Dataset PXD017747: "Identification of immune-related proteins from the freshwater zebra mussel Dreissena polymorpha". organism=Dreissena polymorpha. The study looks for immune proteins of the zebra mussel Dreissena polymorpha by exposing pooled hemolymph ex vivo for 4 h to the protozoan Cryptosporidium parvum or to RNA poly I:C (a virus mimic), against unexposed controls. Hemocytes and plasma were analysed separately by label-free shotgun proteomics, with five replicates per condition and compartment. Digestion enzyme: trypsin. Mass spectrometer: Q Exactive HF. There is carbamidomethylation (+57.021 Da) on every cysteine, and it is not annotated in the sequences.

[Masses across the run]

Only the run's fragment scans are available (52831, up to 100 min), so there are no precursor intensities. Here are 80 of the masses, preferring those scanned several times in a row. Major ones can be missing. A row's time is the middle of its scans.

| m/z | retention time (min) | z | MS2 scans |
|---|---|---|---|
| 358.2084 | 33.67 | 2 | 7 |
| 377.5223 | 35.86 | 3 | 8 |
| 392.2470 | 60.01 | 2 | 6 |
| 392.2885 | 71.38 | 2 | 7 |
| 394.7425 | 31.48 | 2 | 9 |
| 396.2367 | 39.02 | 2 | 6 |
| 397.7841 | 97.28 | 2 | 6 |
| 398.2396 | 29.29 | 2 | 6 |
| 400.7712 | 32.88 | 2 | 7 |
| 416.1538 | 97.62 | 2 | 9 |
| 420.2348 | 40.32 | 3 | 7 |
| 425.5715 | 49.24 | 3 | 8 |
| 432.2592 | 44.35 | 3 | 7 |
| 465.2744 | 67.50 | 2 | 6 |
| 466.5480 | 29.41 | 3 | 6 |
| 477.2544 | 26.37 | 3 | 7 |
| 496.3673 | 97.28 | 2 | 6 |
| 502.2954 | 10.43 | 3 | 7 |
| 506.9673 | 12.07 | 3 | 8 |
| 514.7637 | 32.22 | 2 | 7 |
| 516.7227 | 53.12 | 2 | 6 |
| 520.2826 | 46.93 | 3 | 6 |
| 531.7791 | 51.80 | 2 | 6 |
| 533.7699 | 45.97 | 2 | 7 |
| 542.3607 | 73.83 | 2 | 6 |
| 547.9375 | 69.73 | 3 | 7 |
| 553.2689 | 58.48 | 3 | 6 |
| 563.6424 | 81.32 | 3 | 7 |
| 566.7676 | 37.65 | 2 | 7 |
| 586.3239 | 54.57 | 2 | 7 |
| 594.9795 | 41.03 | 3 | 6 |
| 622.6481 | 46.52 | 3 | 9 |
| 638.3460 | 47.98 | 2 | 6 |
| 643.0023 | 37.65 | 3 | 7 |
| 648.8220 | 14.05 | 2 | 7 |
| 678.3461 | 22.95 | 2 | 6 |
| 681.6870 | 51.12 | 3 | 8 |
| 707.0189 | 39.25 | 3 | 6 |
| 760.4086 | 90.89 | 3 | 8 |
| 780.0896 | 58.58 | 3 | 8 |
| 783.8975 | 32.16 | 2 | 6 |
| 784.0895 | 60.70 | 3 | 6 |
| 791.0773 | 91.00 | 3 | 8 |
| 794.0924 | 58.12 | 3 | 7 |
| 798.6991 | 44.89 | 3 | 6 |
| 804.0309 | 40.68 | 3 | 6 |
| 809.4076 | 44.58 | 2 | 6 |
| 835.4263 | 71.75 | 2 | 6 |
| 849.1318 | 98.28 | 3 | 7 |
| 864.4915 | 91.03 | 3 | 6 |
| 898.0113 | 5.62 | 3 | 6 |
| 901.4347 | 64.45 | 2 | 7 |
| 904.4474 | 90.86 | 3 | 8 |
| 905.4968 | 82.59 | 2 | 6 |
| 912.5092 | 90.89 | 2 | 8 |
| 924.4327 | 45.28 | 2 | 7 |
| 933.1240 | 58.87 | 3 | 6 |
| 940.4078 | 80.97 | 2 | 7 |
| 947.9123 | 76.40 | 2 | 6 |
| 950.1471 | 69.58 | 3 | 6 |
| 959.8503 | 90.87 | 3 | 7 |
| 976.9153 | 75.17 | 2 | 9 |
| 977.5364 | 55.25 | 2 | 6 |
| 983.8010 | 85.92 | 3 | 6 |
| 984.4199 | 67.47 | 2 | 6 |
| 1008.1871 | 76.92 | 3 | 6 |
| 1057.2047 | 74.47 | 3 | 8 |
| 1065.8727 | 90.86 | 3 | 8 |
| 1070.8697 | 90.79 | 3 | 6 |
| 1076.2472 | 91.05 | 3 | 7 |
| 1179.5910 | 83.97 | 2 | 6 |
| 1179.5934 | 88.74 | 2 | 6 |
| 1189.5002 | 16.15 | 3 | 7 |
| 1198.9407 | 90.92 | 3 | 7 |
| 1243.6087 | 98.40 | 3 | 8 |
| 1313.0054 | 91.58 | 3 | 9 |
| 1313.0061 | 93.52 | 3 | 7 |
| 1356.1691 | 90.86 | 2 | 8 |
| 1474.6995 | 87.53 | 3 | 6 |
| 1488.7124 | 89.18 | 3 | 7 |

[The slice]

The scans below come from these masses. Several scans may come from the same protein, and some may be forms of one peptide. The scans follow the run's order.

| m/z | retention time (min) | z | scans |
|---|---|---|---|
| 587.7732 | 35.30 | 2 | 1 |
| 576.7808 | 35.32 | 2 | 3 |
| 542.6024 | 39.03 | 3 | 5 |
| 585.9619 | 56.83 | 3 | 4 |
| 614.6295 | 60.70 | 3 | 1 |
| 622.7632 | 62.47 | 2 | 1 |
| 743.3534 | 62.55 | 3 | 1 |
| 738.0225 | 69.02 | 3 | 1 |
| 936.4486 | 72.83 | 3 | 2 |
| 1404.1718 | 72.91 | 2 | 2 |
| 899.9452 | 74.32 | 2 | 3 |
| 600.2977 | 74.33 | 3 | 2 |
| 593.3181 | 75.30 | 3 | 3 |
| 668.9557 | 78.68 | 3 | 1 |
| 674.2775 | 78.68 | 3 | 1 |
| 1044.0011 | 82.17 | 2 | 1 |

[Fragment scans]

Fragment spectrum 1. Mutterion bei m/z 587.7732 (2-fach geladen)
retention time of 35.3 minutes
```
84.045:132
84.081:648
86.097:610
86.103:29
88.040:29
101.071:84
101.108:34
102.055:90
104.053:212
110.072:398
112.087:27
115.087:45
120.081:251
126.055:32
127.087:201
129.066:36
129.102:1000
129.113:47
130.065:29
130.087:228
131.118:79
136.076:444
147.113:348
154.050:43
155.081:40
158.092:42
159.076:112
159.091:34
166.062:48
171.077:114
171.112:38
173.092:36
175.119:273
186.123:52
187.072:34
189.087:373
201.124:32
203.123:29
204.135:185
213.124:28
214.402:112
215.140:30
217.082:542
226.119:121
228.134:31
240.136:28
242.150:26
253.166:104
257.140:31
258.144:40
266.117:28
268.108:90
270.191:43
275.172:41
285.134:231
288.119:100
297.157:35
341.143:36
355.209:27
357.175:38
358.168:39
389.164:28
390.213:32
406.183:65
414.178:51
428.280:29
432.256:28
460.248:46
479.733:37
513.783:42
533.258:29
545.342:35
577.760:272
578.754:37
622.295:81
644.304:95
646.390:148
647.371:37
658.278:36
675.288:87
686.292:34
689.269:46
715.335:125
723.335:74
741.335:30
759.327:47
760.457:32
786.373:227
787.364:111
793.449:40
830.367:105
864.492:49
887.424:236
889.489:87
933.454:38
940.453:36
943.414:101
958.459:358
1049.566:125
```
Explained peaks: 147.113 y_1 | 204.135 y_2 | 275.172 y_3 | 644.304 y_6 | 715.335 y_7 | 358.168 y_7++ | 786.373 y_8 | 887.424 y_9 | 958.459 y_10 | 479.733 y_10++ | 217.082 b_2 | 288.119 b_3 | 389.164 b_4 | 129.102 y_1-H2O | 130.087 y_1-NH3 | 186.123 y_2-H2O | 258.144 y_3-NH3 | 940.453 y_10-H2O | 189.087 a_2 | 84.045 immonium E-H2O | 84.081 immonium K-NH3 | 101.108 immonium K | 102.055 immonium E | 120.081 immonium F
Ranked matches:
  SEATAAAEFAGK plus a sodium ion in place of a proton (+21.982 Da), site not determined [90%]

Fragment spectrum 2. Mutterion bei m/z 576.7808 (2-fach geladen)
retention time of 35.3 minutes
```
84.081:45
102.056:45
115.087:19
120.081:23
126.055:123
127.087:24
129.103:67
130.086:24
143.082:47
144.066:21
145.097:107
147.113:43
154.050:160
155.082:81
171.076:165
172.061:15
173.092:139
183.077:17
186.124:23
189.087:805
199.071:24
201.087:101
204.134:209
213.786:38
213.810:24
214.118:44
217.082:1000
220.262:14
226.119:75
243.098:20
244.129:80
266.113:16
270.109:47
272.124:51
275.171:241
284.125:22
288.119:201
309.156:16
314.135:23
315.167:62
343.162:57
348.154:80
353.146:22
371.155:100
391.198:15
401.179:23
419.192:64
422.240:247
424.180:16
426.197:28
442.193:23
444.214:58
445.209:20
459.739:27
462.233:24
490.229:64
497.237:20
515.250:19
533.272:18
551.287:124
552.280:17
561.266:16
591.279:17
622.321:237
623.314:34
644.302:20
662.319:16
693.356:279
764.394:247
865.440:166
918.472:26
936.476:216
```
Against scan 1, the neutral mass is about 21.98 Da lighter. The peaks in common include scan 1's b_2, b_3, y_1, y_2 and y_3. Shifted by that mass: scan 1's y_6 to 622.321, y_7 to 693.356, y_8 to 764.394, y_9 to 865.440, y_10 to 936.476.
Explained peaks: 147.113 y_1 | 204.134 y_2 | 275.171 y_3 | 422.240 y_4 | 551.287 y_5 | 622.321 y_6 | 693.356 y_7 | 764.394 y_8 | 865.440 y_9 | 936.476 y_10 | 217.082 b_2 | 288.119 b_3 | 129.103 y_1-H2O | 130.086 y_1-NH3 | 186.124 y_2-H2O | 918.472 y_10-H2O | 459.739 y_10-H2O++ | 199.071 b_2-H2O | 270.109 b_3-H2O | 371.155 b_4-H2O | 442.193 b_5-H2O | 189.087 a_2 | 115.087 AA-CO internal | 143.082 AA internal | 145.097 AT-CO internal | 155.082 AT-H2O internal | 173.092 AT internal | 183.077 EA-H2O internal | 201.087 EA internal | 214.118 AAA internal | 226.119 ATA-H2O internal | 244.129 ATA internal | 272.124 AAE internal | 315.167 ATAA internal | 343.162 AAAE internal | 348.154 AEF internal | 419.192 AAEF internal | 84.081 immonium K-NH3 | 102.056 immonium E | 120.081 immonium F
Ranked matches:
  SEATAAAEFAGK [99%]

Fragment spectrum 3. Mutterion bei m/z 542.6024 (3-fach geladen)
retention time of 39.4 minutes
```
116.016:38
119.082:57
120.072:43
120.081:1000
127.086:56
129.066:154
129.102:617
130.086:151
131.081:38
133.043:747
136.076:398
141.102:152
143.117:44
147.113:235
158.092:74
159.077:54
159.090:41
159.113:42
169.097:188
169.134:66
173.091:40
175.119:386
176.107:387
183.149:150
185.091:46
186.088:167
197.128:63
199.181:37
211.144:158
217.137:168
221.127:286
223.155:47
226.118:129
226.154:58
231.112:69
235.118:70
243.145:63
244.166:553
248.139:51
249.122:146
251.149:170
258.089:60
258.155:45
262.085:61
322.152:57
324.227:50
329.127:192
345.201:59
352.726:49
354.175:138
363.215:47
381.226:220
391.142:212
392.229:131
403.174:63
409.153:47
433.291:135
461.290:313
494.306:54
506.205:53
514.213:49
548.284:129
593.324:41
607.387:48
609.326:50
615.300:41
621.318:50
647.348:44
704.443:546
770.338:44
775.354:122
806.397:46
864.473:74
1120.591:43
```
Explained peaks: 147.113 y_1 | 244.166 y_2 | 381.226 y_3 | 494.306 y_4 | 607.387 y_5 | 704.443 y_6 | 352.726 y_6++ | 864.473 y_7 | 1120.591 y_10 | 609.326 y_11++ | 249.122 b_2 | 409.153 b_3 | 506.205 b_4 | 129.102 y_1-H2O | 130.086 y_1-NH3 | 226.154 y_2-H2O | 363.215 y_3-H2O | 231.112 b_2-H2O | 391.142 b_3-H2O | 221.127 a_2 | 226.118 PAG internal | 324.227 PII internal | 329.127 CPA internal | 354.175 PAGQ internal | 461.290 PIIH internal | 120.081 immonium F | 133.043 immonium C(cam)
Ranked matches:
  FTCPAGQCPIIHPK [99%]

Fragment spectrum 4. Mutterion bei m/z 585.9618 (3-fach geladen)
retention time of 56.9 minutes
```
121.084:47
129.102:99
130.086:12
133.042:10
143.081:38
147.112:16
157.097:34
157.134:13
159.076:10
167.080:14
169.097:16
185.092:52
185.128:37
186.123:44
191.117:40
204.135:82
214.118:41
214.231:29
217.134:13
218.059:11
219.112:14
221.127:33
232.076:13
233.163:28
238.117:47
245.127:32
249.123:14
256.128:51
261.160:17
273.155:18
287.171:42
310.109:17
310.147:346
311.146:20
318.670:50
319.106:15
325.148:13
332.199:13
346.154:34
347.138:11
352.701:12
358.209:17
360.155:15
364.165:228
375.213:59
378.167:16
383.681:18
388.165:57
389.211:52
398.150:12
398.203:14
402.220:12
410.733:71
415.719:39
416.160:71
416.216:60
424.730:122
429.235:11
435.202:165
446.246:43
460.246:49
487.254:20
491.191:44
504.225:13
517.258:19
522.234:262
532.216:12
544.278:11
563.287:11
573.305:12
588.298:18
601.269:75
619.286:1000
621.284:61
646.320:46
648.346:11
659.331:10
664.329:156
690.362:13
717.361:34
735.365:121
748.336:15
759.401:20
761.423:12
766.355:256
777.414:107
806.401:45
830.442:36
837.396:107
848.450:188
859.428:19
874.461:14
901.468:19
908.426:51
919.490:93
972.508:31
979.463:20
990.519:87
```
Explained peaks: 147.112 y_1 | 204.135 y_2 | 364.165 y_3 | 435.202 y_4 | 522.234 y_5 | 619.286 y_6 | 310.147 y_6++ | 766.355 y_7 | 383.681 y_7++ | 837.396 y_8 | 908.426 y_9 | 979.463 y_10 | 735.365 y_14++ | 159.076 b_2 | 287.171 b_3 | 416.216 b_4 | 517.258 b_5 | 664.329 b_6 | 777.414 b_7 | 389.211 b_7++ | 848.450 b_8 | 424.730 b_8++ | 919.490 b_9 | 460.246 b_9++ | 990.519 b_10 | 129.102 y_1-H2O | 130.086 y_1-NH3 | 186.123 y_2-H2O | 346.154 y_3-H2O | 347.138 y_3-NH3 | 504.225 y_5-H2O | 601.269 y_6-H2O | 748.336 y_7-H2O | 398.203 b_4-H2O | 646.320 b_6-H2O | 759.401 b_7-H2O | 830.442 b_8-H2O | 415.719 b_8-H2O++ | 901.468 b_9-H2O | 972.508 b_10-H2O | 487.254 b_10-NH3++ | 143.081 AA internal | 157.097 PS-CO internal | 157.134 LA-CO internal | 167.080 PS-H2O internal | 185.092 PS internal | 185.128 LA internal | 191.117 AF-CO internal | 214.118 AAA internal | 217.134 FP-CO internal | 218.059 CG internal | 219.112 AF internal | 221.127 TF-CO internal | 232.076 AC internal | 233.163 FL-CO internal | 238.117 PSA-H2O internal | 245.127 FP internal | 249.123 TF internal | 256.128 PSA internal | 261.160 FL internal | 319.106 SAC internal | 332.199 FLA internal | 360.155 ETF-H2O internal | 378.167 ETF internal | 416.160 PSAC internal | 133.042 immonium C(cam)
Ranked matches:
  TGKETFLAAAFPSACGK [99%]

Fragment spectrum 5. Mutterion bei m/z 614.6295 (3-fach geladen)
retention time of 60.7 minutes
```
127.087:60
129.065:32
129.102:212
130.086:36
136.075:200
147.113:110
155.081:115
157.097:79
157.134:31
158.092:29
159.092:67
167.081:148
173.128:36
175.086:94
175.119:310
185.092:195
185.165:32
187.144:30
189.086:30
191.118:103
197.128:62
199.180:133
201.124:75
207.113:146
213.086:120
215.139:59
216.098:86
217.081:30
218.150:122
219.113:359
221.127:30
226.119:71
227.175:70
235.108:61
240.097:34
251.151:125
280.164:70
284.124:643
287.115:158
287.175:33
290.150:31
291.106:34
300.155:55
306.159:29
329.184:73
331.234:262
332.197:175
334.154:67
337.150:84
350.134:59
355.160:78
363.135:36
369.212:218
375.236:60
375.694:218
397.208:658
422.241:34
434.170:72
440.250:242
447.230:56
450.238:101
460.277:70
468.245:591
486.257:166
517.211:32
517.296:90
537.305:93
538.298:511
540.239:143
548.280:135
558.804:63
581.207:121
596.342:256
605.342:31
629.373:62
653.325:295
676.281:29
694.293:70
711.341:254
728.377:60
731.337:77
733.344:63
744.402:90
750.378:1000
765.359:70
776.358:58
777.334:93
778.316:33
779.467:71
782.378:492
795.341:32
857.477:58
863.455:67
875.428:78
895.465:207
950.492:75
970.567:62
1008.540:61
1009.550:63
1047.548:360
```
Explained peaks: 175.119 y_1 | 375.236 y_3 | 538.298 y_4 | 653.325 y_5 | 750.378 y_6 | 375.694 y_6++ | 863.455 y_7 | 950.492 y_8 | 1047.548 y_9 | 216.098 b_2 | 363.135 b_3 | 434.170 b_4 | 581.207 b_5 | 694.293 b_6 | 795.341 b_7 | 158.092 y_1-NH3 | 733.344 y_6-NH3 | 517.211 b_5-CH4SO | 676.281 b_6-H2O | 731.337 b_7-CH4SO | 777.334 b_7-H2O | 778.316 b_7-NH3 | 136.075 immonium Y
Ranked matches:
  TNM[Oxidation]AM[Oxidation]LTPSIPDYTVR [99%]

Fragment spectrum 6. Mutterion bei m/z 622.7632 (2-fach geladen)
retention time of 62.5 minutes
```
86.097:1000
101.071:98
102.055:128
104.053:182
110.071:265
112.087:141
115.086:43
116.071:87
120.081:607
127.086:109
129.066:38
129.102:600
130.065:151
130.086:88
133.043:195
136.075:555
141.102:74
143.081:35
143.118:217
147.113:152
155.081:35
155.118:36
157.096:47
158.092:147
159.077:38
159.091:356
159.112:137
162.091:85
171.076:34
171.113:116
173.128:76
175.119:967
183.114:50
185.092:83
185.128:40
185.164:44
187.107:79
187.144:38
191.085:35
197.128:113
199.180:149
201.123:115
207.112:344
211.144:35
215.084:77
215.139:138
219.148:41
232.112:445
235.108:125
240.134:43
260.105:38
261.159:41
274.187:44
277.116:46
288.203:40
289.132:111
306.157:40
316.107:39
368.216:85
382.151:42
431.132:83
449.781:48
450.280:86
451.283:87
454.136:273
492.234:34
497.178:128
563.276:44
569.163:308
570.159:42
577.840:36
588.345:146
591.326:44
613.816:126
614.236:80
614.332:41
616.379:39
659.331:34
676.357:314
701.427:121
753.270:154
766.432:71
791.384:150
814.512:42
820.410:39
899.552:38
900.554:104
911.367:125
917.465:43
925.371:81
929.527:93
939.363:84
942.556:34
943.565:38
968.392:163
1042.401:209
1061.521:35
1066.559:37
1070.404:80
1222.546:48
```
Explained peaks: 175.119 y_1 | 306.157 y_2 | 492.234 y_3 | 563.276 y_4 | 676.357 y_5 | 791.384 y_6 | 260.105 b_2 | 454.136 b_4 | 569.163 b_5 | 939.363 b_8 | 1070.404 b_9 | 158.092 y_1-NH3 | 659.331 y_5-NH3 | 911.367 y_7-NH3 | 968.392 y_8-NH3 | 133.043 a_1 | 232.112 a_2 | 289.132 a_3 | 1042.401 a_9 | 129.102 VG-CO internal | 157.096 VG internal | 185.128 IA internal | 86.097 immonium L/I | 104.053 immonium M | 112.087 immonium R-NH3 | 159.091 immonium W
Ranked matches:
  CVGDDIAWMR, carrying a sodium ion in place of a proton (+21.982 Da) at an undetermined site [90%]

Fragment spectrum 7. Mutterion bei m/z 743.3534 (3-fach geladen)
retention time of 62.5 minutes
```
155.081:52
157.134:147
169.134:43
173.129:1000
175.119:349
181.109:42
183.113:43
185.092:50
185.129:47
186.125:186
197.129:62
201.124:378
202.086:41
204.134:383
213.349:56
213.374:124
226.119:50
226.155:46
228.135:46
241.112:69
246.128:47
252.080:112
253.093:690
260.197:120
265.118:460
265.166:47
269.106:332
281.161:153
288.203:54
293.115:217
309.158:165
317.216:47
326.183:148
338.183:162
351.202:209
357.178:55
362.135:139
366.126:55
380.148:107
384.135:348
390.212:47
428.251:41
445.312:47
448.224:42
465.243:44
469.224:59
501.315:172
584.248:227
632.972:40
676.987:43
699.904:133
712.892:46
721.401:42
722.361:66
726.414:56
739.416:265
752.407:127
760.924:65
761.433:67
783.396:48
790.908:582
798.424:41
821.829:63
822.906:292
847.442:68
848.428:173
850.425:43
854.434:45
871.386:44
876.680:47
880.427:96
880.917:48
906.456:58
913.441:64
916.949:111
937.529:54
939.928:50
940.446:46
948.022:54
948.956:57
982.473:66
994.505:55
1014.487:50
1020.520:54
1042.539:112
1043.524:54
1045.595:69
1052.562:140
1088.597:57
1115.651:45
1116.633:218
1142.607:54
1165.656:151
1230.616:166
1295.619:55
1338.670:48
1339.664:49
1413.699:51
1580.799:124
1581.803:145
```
Explained peaks: 204.134 y_2 | 351.202 y_3 | 465.243 y_4 | 798.424 y_7 | 1042.539 y_9 | 822.906 y_14++ | 880.427 y_15++ | 948.956 y_16++ | 632.972 y_16+++ | 1014.487 y_17++ | 201.124 b_2 | 469.224 b_4 | 584.248 b_5 | 186.125 y_2-H2O | 448.224 y_4-NH3 | 1580.799 y_14-CH4SO | 790.908 y_14-CH4SO++ | 916.949 y_16-CH4SO++ | 939.928 y_16-H2O++ | 940.446 y_16-NH3++ | 982.473 y_17-CH4SO++ | 183.113 b_2-H2O | 173.129 a_2 | 384.135 MHD internal | 1581.803 y_14-CH4SO isotope
Ranked matches:
  SIMHDPM[Oxidation]AMRPFLGYNFGK [50%]
  SIMHDPMAM[Oxidation]RPFLGYNFGK [50%]
Positional isomers that this scan does not fully resolve.

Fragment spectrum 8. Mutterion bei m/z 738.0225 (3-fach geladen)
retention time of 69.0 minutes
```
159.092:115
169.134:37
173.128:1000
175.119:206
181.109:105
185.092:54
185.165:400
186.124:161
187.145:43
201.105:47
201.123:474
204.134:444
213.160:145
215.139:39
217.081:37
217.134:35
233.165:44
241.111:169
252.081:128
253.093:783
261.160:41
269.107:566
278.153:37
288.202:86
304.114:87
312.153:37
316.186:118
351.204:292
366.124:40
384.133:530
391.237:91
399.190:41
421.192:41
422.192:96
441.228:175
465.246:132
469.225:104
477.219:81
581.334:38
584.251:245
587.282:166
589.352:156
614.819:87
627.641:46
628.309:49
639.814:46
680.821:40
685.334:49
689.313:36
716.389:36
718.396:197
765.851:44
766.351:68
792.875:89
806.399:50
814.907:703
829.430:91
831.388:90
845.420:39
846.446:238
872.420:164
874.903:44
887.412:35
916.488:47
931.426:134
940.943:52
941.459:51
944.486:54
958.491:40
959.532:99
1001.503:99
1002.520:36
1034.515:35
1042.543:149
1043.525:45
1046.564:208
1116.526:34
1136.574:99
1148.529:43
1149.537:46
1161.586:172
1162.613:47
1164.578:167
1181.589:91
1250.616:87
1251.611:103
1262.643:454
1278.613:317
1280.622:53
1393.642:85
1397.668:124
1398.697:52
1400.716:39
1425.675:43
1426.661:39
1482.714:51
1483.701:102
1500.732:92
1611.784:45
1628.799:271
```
Explained peaks: 204.134 y_2 | 351.204 y_3 | 465.246 y_4 | 628.309 y_5 | 685.334 y_6 | 1042.543 y_9 | 1400.716 y_12 | 1628.799 y_14 | 814.907 y_14++ | 872.420 y_15++ | 940.943 y_16++ | 627.641 y_16+++ | 201.123 b_2 | 469.225 b_4 | 584.251 b_5 | 792.875 b_14++ | 931.426 b_16++ | 186.124 y_2-H2O | 1611.784 y_14-NH3 | 806.399 y_14-NH3++ | 173.128 a_2 | 441.228 a_4 | 384.133 MHD internal | 587.282 PMAMR internal
Ranked matches:
  SIMHDPMAMRPFLGYNFGK [99%]

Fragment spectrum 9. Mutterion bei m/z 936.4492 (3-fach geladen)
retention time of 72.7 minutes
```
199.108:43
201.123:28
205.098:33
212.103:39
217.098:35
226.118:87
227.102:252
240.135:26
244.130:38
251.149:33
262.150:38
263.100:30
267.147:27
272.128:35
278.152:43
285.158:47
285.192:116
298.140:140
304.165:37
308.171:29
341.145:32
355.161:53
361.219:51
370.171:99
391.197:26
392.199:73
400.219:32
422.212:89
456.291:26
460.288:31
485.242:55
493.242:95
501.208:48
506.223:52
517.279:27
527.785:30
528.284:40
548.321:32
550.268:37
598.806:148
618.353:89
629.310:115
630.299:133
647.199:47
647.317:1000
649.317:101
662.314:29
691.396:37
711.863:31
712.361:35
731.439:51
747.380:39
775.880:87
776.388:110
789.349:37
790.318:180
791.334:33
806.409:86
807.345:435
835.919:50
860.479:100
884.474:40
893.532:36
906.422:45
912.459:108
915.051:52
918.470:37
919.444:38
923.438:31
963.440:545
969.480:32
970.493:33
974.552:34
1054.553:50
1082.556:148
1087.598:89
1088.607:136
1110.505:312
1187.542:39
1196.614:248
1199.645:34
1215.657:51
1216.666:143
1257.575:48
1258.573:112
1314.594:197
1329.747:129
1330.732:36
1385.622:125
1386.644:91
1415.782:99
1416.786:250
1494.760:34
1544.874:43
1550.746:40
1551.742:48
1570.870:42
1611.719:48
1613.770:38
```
Explained peaks: 278.152 y_2 | 392.199 y_3 | 493.242 y_4 | 550.268 y_5 | 647.317 y_6 | 807.345 y_7 | 906.422 y_8 | 963.440 y_9 | 1110.505 y_10 | 1257.575 y_11 | 1314.594 y_12 | 1385.622 y_13 | 1611.719 y_15 | 263.100 b_2 | 391.197 b_3 | 506.223 b_4 | 662.314 b_6 | 912.459 b_8 | 969.480 b_9 | 485.242 b_9++ | 1082.556 b_10 | 1196.614 b_11 | 598.806 b_11++ | 711.863 b_13++ | 747.380 b_14++ | 1550.746 b_15 | 775.880 b_15++ | 629.310 y_6-H2O | 630.299 y_6-NH3 | 789.349 y_7-H2O | 790.318 y_7-NH3 | 199.108 PE-CO internal | 205.098 GF internal | 212.103 NP internal | 227.102 PE internal | 244.130 DK internal | 251.149 LH internal | 285.158 GIN internal | 298.140 PEA internal | 304.165 FGV internal | 308.171 LHG internal | 341.145 NPE internal | 355.161 PEAG internal | 370.171 PGTN internal | 400.219 KDGV internal | 422.212 HGIN internal | 501.208 PGTNM internal | 712.361 b_13++ isotope | 776.388 b_15++ isotope | 1551.742 b_15 isotope
Ranked matches:
  FDKDGVLHGINPEAGFFGVCPGTNMK [99%]

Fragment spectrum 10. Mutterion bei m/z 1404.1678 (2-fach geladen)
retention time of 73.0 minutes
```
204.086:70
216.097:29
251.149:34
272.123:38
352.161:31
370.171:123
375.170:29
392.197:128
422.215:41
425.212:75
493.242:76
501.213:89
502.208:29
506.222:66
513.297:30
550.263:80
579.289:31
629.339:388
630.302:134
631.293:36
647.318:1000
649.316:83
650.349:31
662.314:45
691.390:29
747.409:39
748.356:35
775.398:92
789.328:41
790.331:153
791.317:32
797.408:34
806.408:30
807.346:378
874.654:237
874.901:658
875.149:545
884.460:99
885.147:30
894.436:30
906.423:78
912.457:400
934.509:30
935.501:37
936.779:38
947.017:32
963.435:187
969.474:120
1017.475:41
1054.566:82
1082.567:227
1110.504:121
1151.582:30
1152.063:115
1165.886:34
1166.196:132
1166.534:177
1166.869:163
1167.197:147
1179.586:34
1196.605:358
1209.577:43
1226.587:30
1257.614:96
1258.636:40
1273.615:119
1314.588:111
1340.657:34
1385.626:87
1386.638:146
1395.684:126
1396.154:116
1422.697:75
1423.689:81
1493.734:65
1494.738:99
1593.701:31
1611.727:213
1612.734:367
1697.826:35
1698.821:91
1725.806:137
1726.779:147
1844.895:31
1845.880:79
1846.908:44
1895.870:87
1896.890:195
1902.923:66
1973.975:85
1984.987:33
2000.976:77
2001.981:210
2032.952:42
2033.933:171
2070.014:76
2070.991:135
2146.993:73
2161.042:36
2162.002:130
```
The same neutral mass as scan 9, at another charge and at about the same time. Recurring here: scan 9's y_6, y_7, y_8, y_9, y_10, y_12, y_13 and y_15.
Explained peaks: 392.197 y_3 | 493.242 y_4 | 550.263 y_5 | 647.318 y_6 | 807.346 y_7 | 906.423 y_8 | 963.435 y_9 | 1110.504 y_10 | 1314.588 y_12 | 1385.626 y_13 | 1611.727 y_15 | 1895.870 y_18 | 2032.952 y_19 | 506.222 b_4 | 662.314 b_6 | 775.398 b_7 | 912.457 b_8 | 969.474 b_9 | 1082.567 b_10 | 1196.605 b_11 | 1422.697 b_13 | 1493.734 b_14 | 1697.826 b_16 | 1844.895 b_17 | 2000.976 b_19 | 2161.042 b_20 | 375.170 y_3-NH3 | 789.328 y_7-H2O | 790.331 y_7-NH3 | 1593.701 y_15-H2O | 894.436 b_8-H2O | 1179.586 b_11-NH3 | 884.460 a_8 | 1054.566 a_10 | 216.097 TN internal | 251.149 LH internal | 272.123 DGV internal | 370.171 PGTN internal | 422.215 HGIN internal | 501.213 PGTNM internal | 1386.638 y_13 isotope | 1423.689 b_13 isotope | 1494.738 b_14 isotope | 1612.734 y_15 isotope
Ranked matches:
  FDKDGVLHGINPEAGFFGVCPGTNMK [99%]

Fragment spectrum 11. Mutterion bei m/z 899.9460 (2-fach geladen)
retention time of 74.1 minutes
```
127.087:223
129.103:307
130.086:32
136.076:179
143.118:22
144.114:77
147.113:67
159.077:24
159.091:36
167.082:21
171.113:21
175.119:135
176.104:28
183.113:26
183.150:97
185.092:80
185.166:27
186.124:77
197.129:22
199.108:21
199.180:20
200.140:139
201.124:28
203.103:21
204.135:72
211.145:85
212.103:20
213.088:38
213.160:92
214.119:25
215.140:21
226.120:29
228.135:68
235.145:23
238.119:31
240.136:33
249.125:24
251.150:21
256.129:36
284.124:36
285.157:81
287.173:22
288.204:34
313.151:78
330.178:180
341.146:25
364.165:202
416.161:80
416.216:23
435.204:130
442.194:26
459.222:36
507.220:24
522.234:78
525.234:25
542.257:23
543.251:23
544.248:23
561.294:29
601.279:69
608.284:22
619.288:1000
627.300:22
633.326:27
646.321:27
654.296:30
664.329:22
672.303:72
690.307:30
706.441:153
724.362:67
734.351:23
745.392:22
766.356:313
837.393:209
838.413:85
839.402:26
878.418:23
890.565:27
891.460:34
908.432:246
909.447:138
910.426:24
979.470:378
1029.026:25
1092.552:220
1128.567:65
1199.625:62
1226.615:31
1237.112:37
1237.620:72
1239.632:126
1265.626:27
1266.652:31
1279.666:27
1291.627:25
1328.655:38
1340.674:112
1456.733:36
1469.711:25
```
Compared with scan 4, this peptide measures about 43.01 Da heavier. Shared peaks include scan 4's y_3, y_4, y_5, y_6, y_7, y_8, y_9 and y_10. Shifted by that mass: scan 4's b_3 to 330.178, b_4 to 459.222, b_8 to 891.460.
Explained peaks: 147.113 y_1 | 204.135 y_2 | 364.165 y_3 | 435.204 y_4 | 522.234 y_5 | 619.288 y_6 | 766.356 y_7 | 837.393 y_8 | 908.432 y_9 | 979.470 y_10 | 1092.552 y_11 | 1239.632 y_12 | 1340.674 y_13 | 1469.711 y_14 | 159.077 b_2 | 330.178 b_3 | 459.222 b_4 | 891.460 b_8 | 129.103 y_1-H2O | 130.086 y_1-NH3 | 186.124 y_2-H2O | 601.279 y_6-H2O | 313.151 b_3-NH3 | 442.194 b_4-NH3 | 542.257 b_5-H2O | 690.307 b_6-NH3 | 167.082 PS-H2O internal | 185.092 PS internal | 214.119 AAA internal | 238.119 PSA-H2O internal | 249.125 TF internal | 256.129 PSA internal | 416.161 PSAC internal
Ranked matches:
  TGK[Carbamyl]ETFLAAAFPSACGK [90%]

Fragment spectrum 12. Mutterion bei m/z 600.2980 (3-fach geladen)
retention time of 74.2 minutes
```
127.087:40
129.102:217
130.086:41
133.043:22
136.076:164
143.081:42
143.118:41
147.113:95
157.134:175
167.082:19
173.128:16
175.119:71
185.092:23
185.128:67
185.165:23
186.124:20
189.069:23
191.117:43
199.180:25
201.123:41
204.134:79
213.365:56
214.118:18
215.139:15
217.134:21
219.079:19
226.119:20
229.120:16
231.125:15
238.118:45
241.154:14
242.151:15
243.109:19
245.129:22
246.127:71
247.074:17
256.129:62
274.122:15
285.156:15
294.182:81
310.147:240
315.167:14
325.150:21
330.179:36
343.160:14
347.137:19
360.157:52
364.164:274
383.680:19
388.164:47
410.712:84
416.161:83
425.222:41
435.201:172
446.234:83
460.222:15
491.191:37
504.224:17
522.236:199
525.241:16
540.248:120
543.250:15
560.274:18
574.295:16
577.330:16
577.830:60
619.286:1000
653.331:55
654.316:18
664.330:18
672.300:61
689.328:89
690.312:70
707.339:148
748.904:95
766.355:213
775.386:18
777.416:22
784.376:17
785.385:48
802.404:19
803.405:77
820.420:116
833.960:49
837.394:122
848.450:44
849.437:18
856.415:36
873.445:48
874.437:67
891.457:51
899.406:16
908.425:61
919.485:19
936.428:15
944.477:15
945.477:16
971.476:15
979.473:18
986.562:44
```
The same neutral mass as scan 11, at another charge and at about the same time. Recurring here: scan 11's y_3, y_4, y_5, y_6, y_7, y_8, y_9 and y_10.
Explained peaks: 147.113 y_1 | 204.134 y_2 | 364.164 y_3 | 435.201 y_4 | 522.236 y_5 | 619.286 y_6 | 310.147 y_6++ | 766.355 y_7 | 383.680 y_7++ | 837.394 y_8 | 908.425 y_9 | 979.473 y_10 | 330.179 b_3 | 560.274 b_5 | 707.339 b_6 | 820.420 b_7 | 410.712 b_7++ | 891.457 b_8 | 446.234 b_8++ | 129.102 y_1-H2O | 130.086 y_1-NH3 | 186.124 y_2-H2O | 347.137 y_3-NH3 | 504.224 y_5-H2O | 543.250 b_5-NH3 | 689.328 b_6-H2O | 690.312 b_6-NH3 | 802.404 b_7-H2O | 803.405 b_7-NH3 | 873.445 b_8-H2O | 874.437 b_8-NH3 | 944.477 b_9-H2O | 945.477 b_9-NH3 | 143.081 AA internal | 157.134 LA-CO internal | 167.082 PS-H2O internal | 185.092 PS internal | 185.128 LA internal | 214.118 AAA internal | 217.134 FP-CO internal | 238.118 PSA-H2O internal | 245.129 FP internal | 256.129 PSA internal | 416.161 PSAC internal | 133.043 immonium C(cam)
Ranked matches:
  TGK[Carbamyl]ETFLAAAFPSACGK [80%]
  [Carbamyl]-TGKETFLAAAFPSACGK [5%]
Positional isomers that this scan does not fully resolve.

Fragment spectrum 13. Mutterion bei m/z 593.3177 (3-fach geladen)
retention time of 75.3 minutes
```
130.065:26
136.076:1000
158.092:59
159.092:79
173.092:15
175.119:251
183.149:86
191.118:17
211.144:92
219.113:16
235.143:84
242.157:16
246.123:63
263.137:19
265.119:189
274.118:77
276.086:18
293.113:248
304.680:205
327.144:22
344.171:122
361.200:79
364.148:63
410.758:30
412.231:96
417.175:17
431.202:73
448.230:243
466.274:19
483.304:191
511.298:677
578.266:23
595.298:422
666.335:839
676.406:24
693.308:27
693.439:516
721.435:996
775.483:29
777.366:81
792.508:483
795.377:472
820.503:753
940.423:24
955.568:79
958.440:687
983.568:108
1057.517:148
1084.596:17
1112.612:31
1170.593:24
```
Explained peaks: 175.119 y_1 | 361.200 y_2 | 448.230 y_3 | 595.298 y_4 | 666.335 y_5 | 795.377 y_6 | 958.440 y_7 | 1057.517 y_8 | 1170.593 y_9 | 412.231 b_4 | 511.298 b_5 | 304.680 b_6++ | 721.435 b_7 | 820.503 b_8 | 410.758 b_8++ | 983.568 b_9 | 1112.612 b_10 | 158.092 y_1-NH3 | 344.171 y_2-NH3 | 431.202 y_3-NH3 | 578.266 y_4-NH3 | 777.366 y_6-H2O | 940.423 y_7-H2O | 483.304 a_5 | 693.439 a_7 | 792.508 a_8 | 955.568 a_9 | 183.149 PL-CO internal | 191.118 AF-CO internal | 211.144 PL internal | 219.113 AF internal | 235.143 VY-CO internal | 246.123 SW-CO internal | 263.137 VY internal | 265.119 YE-CO internal | 274.118 SW internal | 293.113 YE internal | 364.148 YEA internal | 136.076 immonium Y | 159.092 immonium W
Ranked matches:
  RPTGVPLVYEAFSWR [99%]

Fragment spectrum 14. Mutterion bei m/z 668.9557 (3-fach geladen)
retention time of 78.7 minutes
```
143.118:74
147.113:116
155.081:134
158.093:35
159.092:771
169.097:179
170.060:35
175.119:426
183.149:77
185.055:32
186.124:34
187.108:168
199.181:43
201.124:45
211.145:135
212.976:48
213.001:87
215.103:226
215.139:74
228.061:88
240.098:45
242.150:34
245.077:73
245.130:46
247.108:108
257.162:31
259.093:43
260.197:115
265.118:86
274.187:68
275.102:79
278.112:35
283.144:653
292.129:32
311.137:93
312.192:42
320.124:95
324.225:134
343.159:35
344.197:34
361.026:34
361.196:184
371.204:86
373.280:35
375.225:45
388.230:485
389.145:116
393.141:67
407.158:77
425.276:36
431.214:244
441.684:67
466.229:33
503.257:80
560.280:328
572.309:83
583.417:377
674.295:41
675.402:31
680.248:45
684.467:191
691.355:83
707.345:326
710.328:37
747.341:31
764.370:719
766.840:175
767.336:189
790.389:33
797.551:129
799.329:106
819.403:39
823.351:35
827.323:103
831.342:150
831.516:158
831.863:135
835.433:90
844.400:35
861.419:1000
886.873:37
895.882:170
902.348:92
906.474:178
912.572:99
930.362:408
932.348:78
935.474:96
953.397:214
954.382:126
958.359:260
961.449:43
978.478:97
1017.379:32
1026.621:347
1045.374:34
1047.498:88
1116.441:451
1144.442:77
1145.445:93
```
Explained peaks: 175.119 y_1 | 274.187 y_2 | 388.230 y_3 | 503.257 y_4 | 560.280 y_5 | 707.345 y_6 | 764.370 y_7 | 861.419 y_8 | 431.214 y_8++ | 1047.498 y_9 | 895.882 y_15++ | 953.397 y_16++ | 215.103 b_2 | 680.248 b_6 | 827.323 b_7 | 958.359 b_8 | 1144.442 b_9 | 158.093 y_1-NH3 | 257.162 y_2-NH3 | 371.204 y_3-NH3 | 747.341 y_7-NH3 | 844.400 y_8-NH3 | 886.873 y_15-H2O++ | 187.108 a_2 | 930.362 a_8 | 1116.441 a_9 | 155.081 PG internal | 320.124 FGD internal | 159.092 immonium W | 1145.445 b_9 isotope
Ranked matches:
  VDEEGQFMWPGFGDNVR with a sodium ion in place of a proton (+21.982 Da) (unlocalised) [90%]

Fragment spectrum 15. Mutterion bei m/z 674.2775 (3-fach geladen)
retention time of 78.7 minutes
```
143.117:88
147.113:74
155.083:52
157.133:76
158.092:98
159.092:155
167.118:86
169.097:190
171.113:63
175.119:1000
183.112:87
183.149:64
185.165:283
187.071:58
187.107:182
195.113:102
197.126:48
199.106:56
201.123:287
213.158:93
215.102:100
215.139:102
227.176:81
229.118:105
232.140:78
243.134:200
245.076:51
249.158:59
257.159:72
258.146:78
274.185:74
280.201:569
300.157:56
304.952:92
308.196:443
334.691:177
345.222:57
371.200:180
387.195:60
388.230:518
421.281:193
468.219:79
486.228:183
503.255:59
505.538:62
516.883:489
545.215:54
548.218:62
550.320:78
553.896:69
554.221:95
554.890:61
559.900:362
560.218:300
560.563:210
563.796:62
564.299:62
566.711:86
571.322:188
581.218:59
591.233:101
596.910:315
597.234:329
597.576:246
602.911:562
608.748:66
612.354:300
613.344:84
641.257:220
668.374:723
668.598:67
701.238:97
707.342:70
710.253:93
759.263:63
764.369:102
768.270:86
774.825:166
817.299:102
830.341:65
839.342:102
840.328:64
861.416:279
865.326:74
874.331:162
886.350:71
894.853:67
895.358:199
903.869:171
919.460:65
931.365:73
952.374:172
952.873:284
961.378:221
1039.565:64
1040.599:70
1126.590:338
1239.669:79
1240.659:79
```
Explained peaks: none
Ranked matches: no reliable match

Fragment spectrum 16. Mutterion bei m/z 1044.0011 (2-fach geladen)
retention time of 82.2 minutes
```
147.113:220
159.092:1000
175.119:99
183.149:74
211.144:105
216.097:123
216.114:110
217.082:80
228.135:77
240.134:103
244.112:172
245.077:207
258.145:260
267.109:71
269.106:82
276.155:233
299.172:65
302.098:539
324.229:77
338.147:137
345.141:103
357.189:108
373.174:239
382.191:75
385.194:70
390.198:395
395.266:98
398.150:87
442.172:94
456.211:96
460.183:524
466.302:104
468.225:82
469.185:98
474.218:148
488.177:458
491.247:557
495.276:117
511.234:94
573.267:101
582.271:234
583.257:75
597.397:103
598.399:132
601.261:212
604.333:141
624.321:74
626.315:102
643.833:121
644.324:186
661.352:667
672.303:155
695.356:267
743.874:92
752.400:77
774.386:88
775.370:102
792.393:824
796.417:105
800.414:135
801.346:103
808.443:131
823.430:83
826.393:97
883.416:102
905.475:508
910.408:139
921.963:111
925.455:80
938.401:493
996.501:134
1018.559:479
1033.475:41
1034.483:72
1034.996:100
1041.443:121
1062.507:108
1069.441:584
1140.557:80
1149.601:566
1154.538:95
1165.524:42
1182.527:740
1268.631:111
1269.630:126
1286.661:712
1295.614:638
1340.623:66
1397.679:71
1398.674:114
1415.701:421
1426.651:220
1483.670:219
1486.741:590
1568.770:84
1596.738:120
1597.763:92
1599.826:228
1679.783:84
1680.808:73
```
Explained peaks: 147.113 y_1 | 276.155 y_2 | 390.198 y_3 | 491.247 y_4 | 604.333 y_5 | 661.352 y_6 | 792.393 y_7 | 905.475 y_8 | 1018.559 y_9 | 1149.601 y_10 | 1286.661 y_11 | 643.833 y_11++ | 1415.701 y_12 | 1486.741 y_13 | 743.874 y_13++ | 1599.826 y_14 | 800.414 y_14++ | 921.963 y_16++ | 245.077 b_2 | 302.098 b_3 | 488.177 b_4 | 601.261 b_5 | 672.303 b_6 | 801.346 b_7 | 938.401 b_8 | 1069.441 b_9 | 1182.527 b_10 | 1295.614 b_11 | 1426.651 b_12 | 1483.670 b_13 | 258.145 y_2-H2O | 373.174 y_3-NH3 | 474.218 y_4-NH3 | 644.324 y_6-NH3 | 774.386 y_7-H2O | 775.370 y_7-NH3 | 1269.630 y_11-NH3 | 1398.674 y_12-NH3 | 583.257 b_5-H2O | 1679.783 b_15-H2O | 217.082 a_2 | 460.183 a_4 | 573.267 a_5 | 910.408 a_8 | 1041.443 a_9 | 1154.538 a_10 | 1034.996 prec-H2O++ | 216.097 TN internal | 267.109 EH internal | 269.106 HM internal | 338.147 AEH internal | 345.141 TNE internal | 357.189 GWL internal | 382.191 HML internal | 398.150 EHM internal | 469.185 AEHM internal | 495.276 HMLI internal | 511.234 EHML internal | 159.092 immonium W
Ranked matches:
  DEGWLAEHMLIMGLTNEK [99%]

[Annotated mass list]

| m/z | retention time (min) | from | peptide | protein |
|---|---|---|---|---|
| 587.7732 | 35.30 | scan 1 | SEATAAAEFAGK plus a sodium ion in place of a proton (+21.982 Da), site not determined | phosphoenolpyruvate carboxykinase (GTP) (A0A9D4E6I1) |
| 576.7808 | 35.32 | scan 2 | SEATAAAEFAGK | phosphoenolpyruvate carboxykinase (GTP) (A0A9D4E6I1) |
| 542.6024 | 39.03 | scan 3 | FTCPAGQCPIIHPK | phosphoenolpyruvate carboxykinase (GTP) (A0A9D4E6I1) |
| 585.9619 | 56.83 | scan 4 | TGKETFLAAAFPSACGK | phosphoenolpyruvate carboxykinase (GTP) (A0A9D4E6I1) |
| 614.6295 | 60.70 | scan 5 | TNM[Oxidation]AM[Oxidation]LTPSIPDYTVR | phosphoenolpyruvate carboxykinase (GTP) (A0A9D4E6I1) |
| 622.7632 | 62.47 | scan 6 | CVGDDIAWMR plus a sodium ion in place of a proton (+21.982 Da), site not determined | phosphoenolpyruvate carboxykinase (GTP) (A0A9D4E6I1) |
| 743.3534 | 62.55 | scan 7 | SIMHDPM[Oxidation]AMRPFLGYNFGK (site uncertain) | phosphoenolpyruvate carboxykinase (GTP) (A0A9D4E6I1) |
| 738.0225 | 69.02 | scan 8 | SIMHDPMAMRPFLGYNFGK | phosphoenolpyruvate carboxykinase (GTP) (A0A9D4E6I1) |
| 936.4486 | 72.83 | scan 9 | FDKDGVLHGINPEAGFFGVCPGTNMK | phosphoenolpyruvate carboxykinase (GTP) (A0A9D4E6I1) |
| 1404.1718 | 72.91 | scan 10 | FDKDGVLHGINPEAGFFGVCPGTNMK | phosphoenolpyruvate carboxykinase (GTP) (A0A9D4E6I1) |
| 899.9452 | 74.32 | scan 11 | TGK[Carbamyl]ETFLAAAFPSACGK | phosphoenolpyruvate carboxykinase (GTP) (A0A9D4E6I1) |
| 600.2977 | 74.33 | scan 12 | TGK[Carbamyl]ETFLAAAFPSACGK (site uncertain) | phosphoenolpyruvate carboxykinase (GTP) (A0A9D4E6I1) |
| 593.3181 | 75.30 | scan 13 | RPTGVPLVYEAFSWR | phosphoenolpyruvate carboxykinase (GTP) (A0A9D4E6I1) |
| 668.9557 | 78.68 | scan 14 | VDEEGQFMWPGFGDNVR plus a sodium ion in place of a proton (+21.982 Da), site not determined | phosphoenolpyruvate carboxykinase (GTP) (A0A9D4E6I1) |
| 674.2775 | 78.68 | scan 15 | no label | - |
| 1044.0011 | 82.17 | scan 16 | DEGWLAEHMLIMGLTNEK | phosphoenolpyruvate carboxykinase (GTP) (A0A9D4E6I1) |

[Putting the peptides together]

- Scans 1, 2, 3, 4, 5, 6, 7, 8, 9, 10, 11, 12, 13, 14 and 16: 10 peptides of phosphoenolpyruvate carboxykinase (GTP) (DPMN_174514, A0A9D4E6I1). These scans cover residues 277-363, 427-440, 458-472, 483-513 and 539-555 of its 650 residues.